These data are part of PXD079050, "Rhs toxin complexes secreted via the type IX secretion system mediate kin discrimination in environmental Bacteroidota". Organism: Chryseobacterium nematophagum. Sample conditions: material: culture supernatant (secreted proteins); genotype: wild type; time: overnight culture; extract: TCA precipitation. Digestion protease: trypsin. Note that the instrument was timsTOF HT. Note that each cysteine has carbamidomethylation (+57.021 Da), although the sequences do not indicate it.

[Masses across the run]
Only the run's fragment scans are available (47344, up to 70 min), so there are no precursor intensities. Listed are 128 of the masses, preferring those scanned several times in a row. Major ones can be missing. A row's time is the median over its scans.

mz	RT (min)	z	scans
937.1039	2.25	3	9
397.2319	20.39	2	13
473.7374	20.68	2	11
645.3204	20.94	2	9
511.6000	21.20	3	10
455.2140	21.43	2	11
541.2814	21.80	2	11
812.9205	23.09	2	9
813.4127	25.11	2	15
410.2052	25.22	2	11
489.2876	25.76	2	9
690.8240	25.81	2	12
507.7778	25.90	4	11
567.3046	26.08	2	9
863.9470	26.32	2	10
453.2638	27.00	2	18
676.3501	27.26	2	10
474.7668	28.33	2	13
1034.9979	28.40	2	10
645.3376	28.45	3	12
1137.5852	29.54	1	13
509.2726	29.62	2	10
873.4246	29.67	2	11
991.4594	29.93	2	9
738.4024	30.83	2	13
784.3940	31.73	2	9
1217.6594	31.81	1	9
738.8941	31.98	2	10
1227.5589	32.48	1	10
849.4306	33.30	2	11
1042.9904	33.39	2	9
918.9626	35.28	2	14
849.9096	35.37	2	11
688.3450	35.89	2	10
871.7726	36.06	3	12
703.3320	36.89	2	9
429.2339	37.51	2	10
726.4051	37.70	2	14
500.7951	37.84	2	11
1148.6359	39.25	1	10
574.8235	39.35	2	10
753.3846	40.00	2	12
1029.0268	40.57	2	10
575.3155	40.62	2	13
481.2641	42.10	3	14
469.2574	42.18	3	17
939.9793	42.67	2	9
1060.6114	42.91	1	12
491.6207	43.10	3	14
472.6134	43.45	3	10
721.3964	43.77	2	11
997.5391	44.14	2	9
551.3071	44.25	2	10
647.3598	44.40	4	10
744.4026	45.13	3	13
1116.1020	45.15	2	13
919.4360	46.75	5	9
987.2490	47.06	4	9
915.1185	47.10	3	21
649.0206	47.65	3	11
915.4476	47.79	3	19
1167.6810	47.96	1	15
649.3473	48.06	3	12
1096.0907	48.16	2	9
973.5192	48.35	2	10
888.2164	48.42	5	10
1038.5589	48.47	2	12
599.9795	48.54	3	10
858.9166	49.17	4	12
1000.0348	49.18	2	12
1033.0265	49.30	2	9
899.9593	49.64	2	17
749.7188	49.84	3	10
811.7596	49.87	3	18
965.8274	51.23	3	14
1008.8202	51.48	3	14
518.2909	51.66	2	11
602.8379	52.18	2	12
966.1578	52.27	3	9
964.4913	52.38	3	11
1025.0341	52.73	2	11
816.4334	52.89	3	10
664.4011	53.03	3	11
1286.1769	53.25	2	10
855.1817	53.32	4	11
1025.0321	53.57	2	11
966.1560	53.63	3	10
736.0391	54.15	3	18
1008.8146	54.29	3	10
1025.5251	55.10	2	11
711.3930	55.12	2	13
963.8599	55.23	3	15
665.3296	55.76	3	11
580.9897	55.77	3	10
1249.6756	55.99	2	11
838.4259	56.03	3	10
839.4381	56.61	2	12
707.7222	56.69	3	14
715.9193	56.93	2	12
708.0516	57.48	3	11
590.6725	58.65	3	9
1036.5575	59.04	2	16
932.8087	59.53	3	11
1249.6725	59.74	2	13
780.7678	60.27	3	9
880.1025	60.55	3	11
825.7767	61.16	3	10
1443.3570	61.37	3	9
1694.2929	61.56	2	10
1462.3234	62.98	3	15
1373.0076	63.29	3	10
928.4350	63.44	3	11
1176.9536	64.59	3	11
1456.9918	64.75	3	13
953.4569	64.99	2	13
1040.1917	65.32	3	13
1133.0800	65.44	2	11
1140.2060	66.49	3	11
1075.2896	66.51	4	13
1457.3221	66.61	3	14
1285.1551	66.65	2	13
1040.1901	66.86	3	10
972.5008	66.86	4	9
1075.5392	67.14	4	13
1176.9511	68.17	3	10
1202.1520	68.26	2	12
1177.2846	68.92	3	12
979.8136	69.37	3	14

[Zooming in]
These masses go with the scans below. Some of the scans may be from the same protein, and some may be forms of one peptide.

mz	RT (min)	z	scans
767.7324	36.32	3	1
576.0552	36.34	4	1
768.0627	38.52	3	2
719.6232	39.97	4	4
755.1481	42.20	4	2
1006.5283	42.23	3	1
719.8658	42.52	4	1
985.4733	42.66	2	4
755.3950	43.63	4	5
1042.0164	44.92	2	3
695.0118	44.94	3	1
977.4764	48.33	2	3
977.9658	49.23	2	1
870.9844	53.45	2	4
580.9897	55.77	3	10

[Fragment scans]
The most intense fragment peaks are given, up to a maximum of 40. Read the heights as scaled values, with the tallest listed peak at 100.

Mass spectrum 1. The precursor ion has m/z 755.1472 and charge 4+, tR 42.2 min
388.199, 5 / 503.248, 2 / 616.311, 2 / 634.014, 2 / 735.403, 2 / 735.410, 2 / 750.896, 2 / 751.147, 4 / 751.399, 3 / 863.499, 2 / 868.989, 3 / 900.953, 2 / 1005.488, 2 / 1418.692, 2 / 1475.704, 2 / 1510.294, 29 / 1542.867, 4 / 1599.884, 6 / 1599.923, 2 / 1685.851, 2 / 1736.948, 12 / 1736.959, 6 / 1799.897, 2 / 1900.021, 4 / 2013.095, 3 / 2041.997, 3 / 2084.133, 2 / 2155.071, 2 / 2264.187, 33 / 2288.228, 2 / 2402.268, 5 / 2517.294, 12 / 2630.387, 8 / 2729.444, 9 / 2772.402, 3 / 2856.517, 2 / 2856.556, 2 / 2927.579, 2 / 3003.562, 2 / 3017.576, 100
Suggested sequence: CKVIDNGFAIYHGPINQNLKFENVVK, 99%
Annotated peaks:
388.199	b(3)
503.248	b(9)(2+)
616.311	b(5)
634.014	y(16)(3+)
735.403	y(6)
750.896	parent-NH3(4+)
751.147	parent-NH3(4+) isotope
751.399	parent-NH3(4+) 2nd isotope
863.499	y(7)
868.989	y(15)(2+)
1005.488	b(9)
1418.692	b(12)
1475.704	b(13)
1542.867	y(13)
1599.884	y(14)
1685.851	b(15)
1736.948	y(15)
1799.897	b(16)
1900.021	y(16)
2013.095	y(17)
2041.997	b(18)
2084.133	y(18)
2155.071	b(19)
2288.228	y(20)
2402.268	y(21)
2517.294	y(22)
2630.387	y(23)
2729.444	y(24)
2772.402	b(24)
3017.576	parent

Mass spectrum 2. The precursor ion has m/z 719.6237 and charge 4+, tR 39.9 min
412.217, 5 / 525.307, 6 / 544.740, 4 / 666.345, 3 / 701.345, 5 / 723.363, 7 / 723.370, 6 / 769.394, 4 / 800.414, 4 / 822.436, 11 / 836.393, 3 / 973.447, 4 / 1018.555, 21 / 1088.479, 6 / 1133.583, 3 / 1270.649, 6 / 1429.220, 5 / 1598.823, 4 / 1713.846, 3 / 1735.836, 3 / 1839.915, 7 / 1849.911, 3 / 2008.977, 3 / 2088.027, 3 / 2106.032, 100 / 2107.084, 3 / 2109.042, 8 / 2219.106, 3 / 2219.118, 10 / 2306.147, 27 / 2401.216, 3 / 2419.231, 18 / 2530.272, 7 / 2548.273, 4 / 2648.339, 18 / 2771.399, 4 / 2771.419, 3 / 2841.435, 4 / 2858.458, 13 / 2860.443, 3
Suggested sequence: NITQISIPGTHDSGALHDPVVGPSYTAK, 99%
Annotated peaks:
666.345	y(6)
723.370	y(7)
769.394	y(23)(3+)
822.436	y(8)
1018.555	y(10)
1133.583	y(11)
1270.649	y(12)
1598.823	y(16)
1713.846	y(17)
1839.915	b(18)-H2O
2008.977	y(20)
2088.027	y(21)-H2O
2106.032	y(21)
2219.106	y(22)
2306.147	y(23)
2401.216	y(24)-H2O
2419.231	y(24)
2530.272	y(25)-NH3
2648.339	y(26)

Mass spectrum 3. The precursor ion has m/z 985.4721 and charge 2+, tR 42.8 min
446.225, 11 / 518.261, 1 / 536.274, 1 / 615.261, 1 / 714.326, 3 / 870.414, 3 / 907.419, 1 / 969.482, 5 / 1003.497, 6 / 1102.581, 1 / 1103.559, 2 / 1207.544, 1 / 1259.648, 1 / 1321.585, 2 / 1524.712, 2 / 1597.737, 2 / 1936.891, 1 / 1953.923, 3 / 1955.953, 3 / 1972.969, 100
Suggested sequence: ATSIYLNNWM[Oxidation]SNIPDSK, 90%
Annotated peaks:
446.225	y(4)
518.261	b(5)-H2O
536.274	b(5)
907.419	y(8)
1207.544	y(10)
1321.585	y(11)
1524.712	b(13)
1597.737	y(13)

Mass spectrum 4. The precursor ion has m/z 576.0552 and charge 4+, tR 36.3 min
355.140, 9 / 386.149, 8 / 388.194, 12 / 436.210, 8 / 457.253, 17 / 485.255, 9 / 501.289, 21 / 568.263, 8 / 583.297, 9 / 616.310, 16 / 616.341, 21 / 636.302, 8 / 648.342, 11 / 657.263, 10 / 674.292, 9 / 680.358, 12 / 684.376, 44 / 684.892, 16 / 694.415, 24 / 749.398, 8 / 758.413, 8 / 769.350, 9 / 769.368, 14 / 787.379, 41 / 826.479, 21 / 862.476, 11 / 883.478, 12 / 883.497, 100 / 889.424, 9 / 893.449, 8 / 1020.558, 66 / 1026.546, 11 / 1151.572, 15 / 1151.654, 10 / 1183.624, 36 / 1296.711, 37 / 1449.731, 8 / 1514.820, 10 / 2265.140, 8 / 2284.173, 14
Compared with scan 1, the neutral mass is about 716.37 Da lighter. Shared peaks include that scan's b(3) and b(5). Shifted by that mass: that scan's y(14) to 883.497 (y(8) here), y(15) to 1020.558 (y(9) here), y(17) to 1296.711 (y(11) here).
Suggested sequence: CKVIDNGFAIYHGPINQNLK, 99%
Annotated peaks:
388.194	b(3)
501.289	b(4)
616.310	b(5)
616.341	y(5)
684.376	y(12)(2+)
749.398	y(13)-NH3(2+)
769.368	b(7)-H2O
787.379	b(7)
826.479	y(7)
883.497	y(8)
1020.558	y(9)
1183.624	y(10)
1296.711	y(11)
1514.820	y(13)

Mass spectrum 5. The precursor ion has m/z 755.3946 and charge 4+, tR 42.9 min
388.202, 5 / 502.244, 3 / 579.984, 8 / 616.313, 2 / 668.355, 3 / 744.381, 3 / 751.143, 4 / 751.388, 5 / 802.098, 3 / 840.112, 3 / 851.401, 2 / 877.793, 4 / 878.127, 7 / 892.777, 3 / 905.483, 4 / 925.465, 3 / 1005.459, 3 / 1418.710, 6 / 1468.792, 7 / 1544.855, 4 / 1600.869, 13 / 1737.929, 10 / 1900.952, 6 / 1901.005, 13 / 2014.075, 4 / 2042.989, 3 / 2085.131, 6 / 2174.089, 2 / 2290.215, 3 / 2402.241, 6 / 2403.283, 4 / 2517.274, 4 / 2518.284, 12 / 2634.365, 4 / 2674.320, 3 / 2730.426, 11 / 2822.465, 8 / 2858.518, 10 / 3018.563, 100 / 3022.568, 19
Suggested sequence: CKVIDNGFAIYHGPINQ[Deamidated]NLKFENVVK, 30% / CKVIDNGFAIYHGPINQN[Deamidated]LKFENVVK, 25% / CKVIDNGFAIYHGPIN[Deamidated]QNLKFENVVK, 20% / CKVIDNGFAIYHGPINQNLKFEN[Deamidated]VVK, 10%
Localization is not certain.
Annotated peaks (top candidate):
388.202	b(3)
579.984	y(15)(3+)
616.313	b(5)
751.143	parent-NH3(4+)
751.388	parent-NH3(4+) isotope
877.793	y(23)(3+)
878.127	y(23)(3+) isotope
1418.710	b(12)
1600.869	y(14)
1737.929	y(15)
1901.005	y(16)
2014.075	y(17)
2042.989	b(18)
2085.131	y(18)
2403.283	y(21)
2518.284	y(22)
2674.320	b(23)
2730.426	y(24)
2858.518	y(25)
3018.563	parent

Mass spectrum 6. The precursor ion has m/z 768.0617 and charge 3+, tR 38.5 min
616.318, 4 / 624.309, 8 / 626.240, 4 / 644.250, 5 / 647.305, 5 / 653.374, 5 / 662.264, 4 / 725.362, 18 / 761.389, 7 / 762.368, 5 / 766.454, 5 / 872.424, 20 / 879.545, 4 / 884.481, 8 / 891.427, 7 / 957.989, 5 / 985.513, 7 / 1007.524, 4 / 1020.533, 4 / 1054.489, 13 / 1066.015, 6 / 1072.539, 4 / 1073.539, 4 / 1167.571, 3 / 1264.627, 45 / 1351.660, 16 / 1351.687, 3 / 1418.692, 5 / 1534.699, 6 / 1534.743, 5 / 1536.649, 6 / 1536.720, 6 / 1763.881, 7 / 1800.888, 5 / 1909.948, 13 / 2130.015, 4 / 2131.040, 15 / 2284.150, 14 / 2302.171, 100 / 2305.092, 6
Suggested sequence: CKVIDNGFAIYHGPINQ[Deamidated]NLK, 25% / CKVIDNGFAIYHGPIN[Deamidated]QNLK, 15% / CKVIDNGFAIYHGPINQN[Deamidated]LK, 15%
Localization is not certain.
Annotated peaks (top candidate):
616.318	b(5)
884.481	y(8)
957.989	y(17)(2+)
1007.524	y(18)(2+)
1167.571	y(10)-NH3
1418.692	b(12)
2302.171	parent

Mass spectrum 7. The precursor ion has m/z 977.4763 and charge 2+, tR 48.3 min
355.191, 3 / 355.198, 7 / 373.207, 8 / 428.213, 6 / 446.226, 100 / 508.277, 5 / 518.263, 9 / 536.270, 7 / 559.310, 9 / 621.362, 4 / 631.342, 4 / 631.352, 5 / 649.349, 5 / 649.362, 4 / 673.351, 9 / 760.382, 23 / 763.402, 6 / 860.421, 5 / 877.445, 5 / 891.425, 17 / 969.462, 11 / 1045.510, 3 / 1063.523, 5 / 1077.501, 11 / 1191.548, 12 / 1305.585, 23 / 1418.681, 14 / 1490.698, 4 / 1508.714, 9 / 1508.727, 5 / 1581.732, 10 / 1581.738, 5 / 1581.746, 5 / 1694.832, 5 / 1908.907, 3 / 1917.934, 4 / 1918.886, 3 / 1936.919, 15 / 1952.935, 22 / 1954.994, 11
Against scan 3, this peptide measures about 15.99 Da lighter. The peaks in common include scan 3's b(5) and y(4). Shifted by that mass: that scan's b(13) to 1508.714, y(8) to 891.425, y(10) to 1191.548, y(11) to 1305.585, y(13) to 1581.738.
Suggested sequence: ATSIYLNNWMSNIPDSK, 99%
Annotated peaks:
355.198	b(4)-H2O
373.207	b(4)
428.213	y(4)-H2O
446.226	y(4)
508.277	a(5)
518.263	b(5)-H2O
536.270	b(5)
559.310	y(5)
621.362	a(6)
631.342	b(6)-H2O
649.362	b(6)
673.351	y(6)
760.382	y(7)
763.402	b(7)
860.421	b(8)-NH3
877.445	b(8)
891.425	y(8)
1045.510	b(9)-H2O
1063.523	b(9)
1077.501	y(9)
1191.548	y(10)
1305.585	y(11)
1418.681	y(12)
1490.698	b(13)-H2O
1508.714	b(13)
1581.738	y(13)
1694.832	y(14)

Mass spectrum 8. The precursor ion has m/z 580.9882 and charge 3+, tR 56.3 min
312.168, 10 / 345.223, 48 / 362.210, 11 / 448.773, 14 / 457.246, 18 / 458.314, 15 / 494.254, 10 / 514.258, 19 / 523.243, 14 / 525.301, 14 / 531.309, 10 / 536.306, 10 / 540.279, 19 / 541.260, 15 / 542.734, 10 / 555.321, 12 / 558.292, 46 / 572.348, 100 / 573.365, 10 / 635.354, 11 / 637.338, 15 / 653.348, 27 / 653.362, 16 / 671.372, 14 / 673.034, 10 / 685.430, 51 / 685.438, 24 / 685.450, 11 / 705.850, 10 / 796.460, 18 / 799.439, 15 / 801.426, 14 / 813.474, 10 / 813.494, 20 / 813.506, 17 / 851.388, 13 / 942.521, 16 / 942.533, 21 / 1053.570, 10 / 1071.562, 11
Suggested sequence: TQNLTIQEQLNIGIR, 99%
Annotated peaks:
345.223	y(3)
457.246	b(4)
458.314	y(4)
540.279	b(5)-H2O
541.260	b(5)-NH3
555.321	y(5)-NH3
558.292	b(5)
572.348	y(5)
653.362	b(6)-H2O
671.372	b(6)
685.438	y(6)
796.460	y(7)-NH3
799.439	b(7)
813.494	y(7)
942.533	y(8)
1053.570	y(9)-NH3

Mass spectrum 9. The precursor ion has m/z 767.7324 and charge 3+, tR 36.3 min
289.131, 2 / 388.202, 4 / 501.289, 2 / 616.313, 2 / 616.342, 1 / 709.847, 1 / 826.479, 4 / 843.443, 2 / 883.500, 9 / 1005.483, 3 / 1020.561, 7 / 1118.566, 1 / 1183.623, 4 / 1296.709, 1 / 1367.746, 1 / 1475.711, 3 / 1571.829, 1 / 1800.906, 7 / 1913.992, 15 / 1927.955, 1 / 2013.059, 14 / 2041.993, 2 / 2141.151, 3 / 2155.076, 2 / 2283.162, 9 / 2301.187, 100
Same neutral mass as scan 4, in a different charge state and at about the same time. Recurring here: that scan's b(4), b(5), y(5), y(7), y(8), y(9), y(10) and y(11).
Suggested sequence: CKVIDNGFAIYHGPINQNLK, 99%
Annotated peaks:
289.131	b(2)
388.202	b(3)
501.289	b(4)
616.313	b(5)
616.342	y(5)
709.847	b(12)(2+)
826.479	y(7)
883.500	y(8)
1005.483	b(9)
1020.561	y(9)
1118.566	b(10)
1183.623	y(10)
1296.709	y(11)
1367.746	y(12)
1475.711	b(13)
1571.829	y(14)
1800.906	y(16)
1913.992	y(17)
1927.955	b(17)
2013.059	y(18)
2041.993	b(18)
2141.151	y(19)
2155.076	b(19)
2301.187	parent

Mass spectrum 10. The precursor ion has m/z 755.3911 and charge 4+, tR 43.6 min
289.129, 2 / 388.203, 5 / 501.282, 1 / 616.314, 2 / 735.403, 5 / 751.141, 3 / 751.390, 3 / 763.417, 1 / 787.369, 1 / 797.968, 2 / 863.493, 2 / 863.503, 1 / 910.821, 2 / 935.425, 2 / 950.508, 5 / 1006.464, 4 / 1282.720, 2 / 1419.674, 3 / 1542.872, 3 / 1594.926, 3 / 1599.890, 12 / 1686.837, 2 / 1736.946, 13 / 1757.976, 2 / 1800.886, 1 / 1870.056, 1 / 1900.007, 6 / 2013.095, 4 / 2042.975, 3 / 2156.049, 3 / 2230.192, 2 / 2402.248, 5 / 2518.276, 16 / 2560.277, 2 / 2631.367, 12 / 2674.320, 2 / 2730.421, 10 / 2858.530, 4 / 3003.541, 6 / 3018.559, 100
Relative to scan 1, this peptide measures about 0.98 Da heavier. Shared peaks include that scan's b(5), y(6), y(7), y(13), y(14), y(15), y(16) and y(17). Shifted by that mass: scan 1's b(9) to 1006.464, b(12) to 1419.674, b(15) to 1686.837, b(16) to 1800.886, b(18) to 2042.975.
Suggested sequence: CKVIDN[Deamidated]GFAIYHGPINQNLKFENVVK, 90%
Annotated peaks:
289.129	b(2)
388.203	b(3)
501.282	b(4)
616.314	b(5)
735.403	y(6)
751.141	parent-NH3(4+)
751.390	parent-NH3(4+) isotope
763.417	y(20)(3+)
787.369	b(14)(2+)
863.503	y(7)
910.821	y(24)(3+)
935.425	b(8)
950.508	y(16)(2+)
1006.464	b(9)
1419.674	b(12)
1542.872	y(13)
1599.890	y(14)
1686.837	b(15)
1736.946	y(15)
1800.886	b(16)
1900.007	y(16)
2013.095	y(17)
2042.975	b(18)
2156.049	b(19)
2518.276	y(22)
2560.277	b(22)
2631.367	y(23)
2674.320	b(23)
2730.421	y(24)
2858.530	y(25)
3018.559	parent

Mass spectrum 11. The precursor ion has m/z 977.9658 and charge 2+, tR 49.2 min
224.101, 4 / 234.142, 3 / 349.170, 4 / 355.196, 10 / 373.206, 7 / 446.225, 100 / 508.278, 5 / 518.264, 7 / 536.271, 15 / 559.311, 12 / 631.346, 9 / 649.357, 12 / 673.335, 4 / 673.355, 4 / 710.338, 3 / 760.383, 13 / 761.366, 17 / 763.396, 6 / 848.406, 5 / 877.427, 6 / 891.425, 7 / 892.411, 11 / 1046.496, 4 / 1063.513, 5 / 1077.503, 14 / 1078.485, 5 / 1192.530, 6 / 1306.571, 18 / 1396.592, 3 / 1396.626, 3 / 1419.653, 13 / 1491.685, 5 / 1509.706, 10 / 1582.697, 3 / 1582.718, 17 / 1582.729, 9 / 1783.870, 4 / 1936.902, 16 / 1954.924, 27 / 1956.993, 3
Compared with scan 7, the neutral mass is about 0.98 Da heavier. The peaks in common include scan 7's b(4), b(5), b(6), b(7), b(8), b(9), y(4) and y(5). Moved by the same mass: that scan's b(13) to 1509.706, y(7) to 761.366, y(8) to 892.411, y(9) to 1078.485, y(10) to 1192.530.
Suggested sequence: ATSIYLNNWMSN[Deamidated]IPDSK, 55% / ATSIYLNN[Deamidated]WMSNIPDSK, 25%
Localization is not certain.
Annotated peaks (top candidate):
234.142	y(2)
349.170	y(3)
355.196	b(4)-H2O
373.206	b(4)
446.225	y(4)
508.278	a(5)
518.264	b(5)-H2O
536.271	b(5)
559.311	y(5)
631.346	b(6)-H2O
649.357	b(6)
710.338	y(12)(2+)
761.366	y(7)
763.396	b(7)
848.406	y(14)(2+)
877.427	b(8)
892.411	y(8)
1046.496	b(9)-NH3
1063.513	b(9)
1078.485	y(9)
1192.530	y(10)
1306.571	y(11)
1396.626	b(12)
1419.653	y(12)
1491.685	b(13)-H2O
1509.706	b(13)
1582.718	y(13)
1954.924	parent

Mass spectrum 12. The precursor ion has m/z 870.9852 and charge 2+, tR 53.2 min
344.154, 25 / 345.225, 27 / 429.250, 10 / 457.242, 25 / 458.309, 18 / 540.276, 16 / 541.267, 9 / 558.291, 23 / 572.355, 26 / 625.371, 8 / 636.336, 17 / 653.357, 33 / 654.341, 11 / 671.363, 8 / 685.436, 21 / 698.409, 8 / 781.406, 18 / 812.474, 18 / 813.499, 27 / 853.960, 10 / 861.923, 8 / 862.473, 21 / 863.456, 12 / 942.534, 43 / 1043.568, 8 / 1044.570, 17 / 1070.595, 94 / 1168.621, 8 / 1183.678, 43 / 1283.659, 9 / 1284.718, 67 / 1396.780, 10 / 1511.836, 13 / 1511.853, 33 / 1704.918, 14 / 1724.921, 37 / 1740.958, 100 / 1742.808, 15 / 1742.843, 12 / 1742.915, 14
Same neutral mass as scan 8, at another charge, but 3 min earlier. Recurring here: scan 8's b(5), b(6), y(3), y(4), y(5), y(6), y(7) and y(8).
Suggested sequence: TQNLTIQEQLNIGIR, 99%
Annotated peaks:
344.154	b(3)
345.225	y(3)
457.242	b(4)
458.309	y(4)
540.276	b(5)-H2O
541.267	b(5)-NH3
558.291	b(5)
572.355	y(5)
653.357	b(6)-H2O
654.341	b(6)-NH3
671.363	b(6)
685.436	y(6)
781.406	b(7)-H2O
813.499	y(7)
862.473	parent-NH3(2+)
942.534	y(8)
1070.595	y(9)
1183.678	y(10)
1283.659	b(11)
1284.718	y(11)
1511.853	y(13)
1740.958	parent

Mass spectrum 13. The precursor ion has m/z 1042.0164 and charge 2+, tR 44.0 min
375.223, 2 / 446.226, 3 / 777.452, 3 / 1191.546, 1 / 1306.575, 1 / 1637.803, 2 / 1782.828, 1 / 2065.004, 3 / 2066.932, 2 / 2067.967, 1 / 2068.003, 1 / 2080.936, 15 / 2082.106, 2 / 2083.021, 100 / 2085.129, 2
Relative to scan 7, this peptide measures about 129.08 Da heavier. Shared peaks include that scan's y(4) and y(10). Moved by the same mass: scan 7's b(13) to 1637.803 (b(14) here).
Suggested sequence: KATSIYLN[Deamidated]NWMSNIPDSK, 55%
Annotated peaks:
446.226	y(4)
777.452	b(7)
1191.546	y(10)
1306.575	y(11)
1637.803	b(14)
1782.828	y(15)
2083.021	parent

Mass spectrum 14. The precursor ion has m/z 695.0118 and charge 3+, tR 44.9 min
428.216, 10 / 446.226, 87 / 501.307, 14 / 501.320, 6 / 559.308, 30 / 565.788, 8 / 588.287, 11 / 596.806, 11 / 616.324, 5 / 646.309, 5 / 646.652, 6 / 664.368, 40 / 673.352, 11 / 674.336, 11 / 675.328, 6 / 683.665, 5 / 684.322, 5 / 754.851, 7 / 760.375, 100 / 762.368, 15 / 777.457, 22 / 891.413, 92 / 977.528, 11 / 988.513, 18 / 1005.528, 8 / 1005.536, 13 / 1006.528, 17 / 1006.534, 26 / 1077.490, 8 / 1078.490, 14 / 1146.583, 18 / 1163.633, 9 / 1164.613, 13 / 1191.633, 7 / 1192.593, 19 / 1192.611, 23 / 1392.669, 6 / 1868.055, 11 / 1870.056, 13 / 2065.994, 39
Suggested sequence: KATSIYLNN[Deamidated]WMSNIPDSK, 35% / KATSIYLN[Deamidated]NWMSNIPDSK, 30%
Localization is not certain.
Annotated peaks (top candidate):
428.216	y(4)-H2O
446.226	y(4)
501.307	b(5)
559.308	y(5)
588.287	b(10)-NH3(2+)
596.806	b(10)(2+)
664.368	b(6)
673.352	y(6)
760.375	y(7)
777.457	b(7)
891.413	y(8)
988.513	b(9)-H2O
1006.528	b(9)
1077.490	y(9)
1164.613	a(10)
1192.593	b(10)
1392.669	b(12)-H2O

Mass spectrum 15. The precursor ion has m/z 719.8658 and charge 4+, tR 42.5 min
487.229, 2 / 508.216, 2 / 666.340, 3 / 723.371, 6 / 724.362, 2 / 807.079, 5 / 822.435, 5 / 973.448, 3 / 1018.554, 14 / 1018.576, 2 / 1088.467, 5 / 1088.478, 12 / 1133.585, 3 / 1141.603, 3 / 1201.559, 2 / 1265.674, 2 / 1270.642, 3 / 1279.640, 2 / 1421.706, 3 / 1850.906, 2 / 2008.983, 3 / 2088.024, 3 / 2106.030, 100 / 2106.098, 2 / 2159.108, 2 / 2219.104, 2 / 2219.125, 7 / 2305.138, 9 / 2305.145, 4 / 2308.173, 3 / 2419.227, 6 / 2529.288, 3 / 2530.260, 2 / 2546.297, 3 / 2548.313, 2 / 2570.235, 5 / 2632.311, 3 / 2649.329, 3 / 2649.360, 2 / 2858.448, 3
Suggested sequence: NITQISIPGTHDSGALHDPVVGPSYTAK picked at isotope +1, 70% / NITQ[Deamidated]ISIPGTHDSGALHDPVVGPSYTAK, 15%
Either deamidation, or the instrument picked a heavier isotope.
Annotated peaks (top candidate):
508.216	int PGTHD
666.340	y(6)
723.371	y(7)
807.079	y(24)(3+)
822.435	y(8)
1018.554	y(10)
1133.585	y(11)
1270.642	y(12)
1421.706	b(14)
1850.906	y(18)
2008.983	y(20)
2088.024	y(21)-H2O
2106.030	y(21)
2219.104	y(22)
2419.227	y(24)
2529.288	y(25)-H2O
2530.260	y(25)-NH3

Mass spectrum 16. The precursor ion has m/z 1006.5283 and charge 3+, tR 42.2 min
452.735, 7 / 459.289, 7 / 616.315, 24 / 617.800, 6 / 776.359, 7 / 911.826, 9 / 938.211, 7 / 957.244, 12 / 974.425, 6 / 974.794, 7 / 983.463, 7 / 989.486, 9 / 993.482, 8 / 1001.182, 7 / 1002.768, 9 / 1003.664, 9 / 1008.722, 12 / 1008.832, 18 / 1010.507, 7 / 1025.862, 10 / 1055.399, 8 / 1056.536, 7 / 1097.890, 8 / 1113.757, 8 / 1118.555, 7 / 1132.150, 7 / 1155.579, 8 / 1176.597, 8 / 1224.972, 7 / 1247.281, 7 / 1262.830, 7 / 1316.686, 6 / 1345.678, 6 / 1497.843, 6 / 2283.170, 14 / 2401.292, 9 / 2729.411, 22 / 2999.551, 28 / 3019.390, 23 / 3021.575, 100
Relative to scan 9, the neutral mass is about 716.39 Da heavier. Shared peaks include scan 9's b(5) and b(10). Shifted by that mass: that scan's y(18) to 2729.411 (y(24) here).
Suggested sequence: CKVIDNGFAIYHGPINQNLKFENVVK, 60%
Annotated peaks:
459.289	y(4)
616.315	b(5)
1118.555	b(10)
2283.170	b(20)
2729.411	y(24)

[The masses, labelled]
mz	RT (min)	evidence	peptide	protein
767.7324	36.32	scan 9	CKVIDNGFAIYHGPINQNLK	1-phosphatidylinositol phosphodiesterase (A0A3M7LGE2)
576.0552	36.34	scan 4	CKVIDNGFAIYHGPINQNLK	1-phosphatidylinositol phosphodiesterase (A0A3M7LGE2)
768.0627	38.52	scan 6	CKVIDNGFAIYHGPINQ[Deamidated]NLK (only a guess)	1-phosphatidylinositol phosphodiesterase (A0A3M7LGE2), if the peptide is right
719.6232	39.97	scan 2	NITQISIPGTHDSGALHDPVVGPSYTAK	1-phosphatidylinositol phosphodiesterase (A0A3M7LGE2)
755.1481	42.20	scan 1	CKVIDNGFAIYHGPINQNLKFENVVK	1-phosphatidylinositol phosphodiesterase (A0A3M7LGE2)
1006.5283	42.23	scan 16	CKVIDNGFAIYHGPINQNLKFENVVK (uncertain)	1-phosphatidylinositol phosphodiesterase (A0A3M7LGE2), if the peptide is right
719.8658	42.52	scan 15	NITQISIPGTHDSGALHDPVVGPSYTAK picked at isotope +1 (uncertain)	1-phosphatidylinositol phosphodiesterase (A0A3M7LGE2)
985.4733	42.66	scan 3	ATSIYLNNWM[Oxidation]SNIPDSK	1-phosphatidylinositol phosphodiesterase (A0A3M7LGE2)
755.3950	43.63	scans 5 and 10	CKVIDN[Deamidated]GFAIYHGPINQNLKFENVVK	1-phosphatidylinositol phosphodiesterase (A0A3M7LGE2)
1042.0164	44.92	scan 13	KATSIYLN[Deamidated]NWMSNIPDSK (uncertain)	1-phosphatidylinositol phosphodiesterase (A0A3M7LGE2), if the peptide is right
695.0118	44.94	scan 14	KATSIYLNN[Deamidated]WMSNIPDSK (only a guess)	1-phosphatidylinositol phosphodiesterase (A0A3M7LGE2), if the peptide is right
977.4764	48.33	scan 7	ATSIYLNNWMSNIPDSK	1-phosphatidylinositol phosphodiesterase (A0A3M7LGE2)
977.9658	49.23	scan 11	ATSIYLNNWMSN[Deamidated]IPDSK (uncertain)	1-phosphatidylinositol phosphodiesterase (A0A3M7LGE2), if the peptide is right
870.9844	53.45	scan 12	TQNLTIQEQLNIGIR	1-phosphatidylinositol phosphodiesterase (A0A3M7LGE2)
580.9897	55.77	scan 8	TQNLTIQEQLNIGIR	1-phosphatidylinositol phosphodiesterase (A0A3M7LGE2)

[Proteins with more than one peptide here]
- Scans 1, 2, 3, 4, 5, 7, 8, 9, 10, 12 and 15: 5 peptides of 1-phosphatidylinositol phosphodiesterase (D1632_04085, A0A3M7LGE2). These scans cover residues 43-102 and 108-133 of its 331 residues. Scans 6, 11, 13, 14 and 16 may belong here too.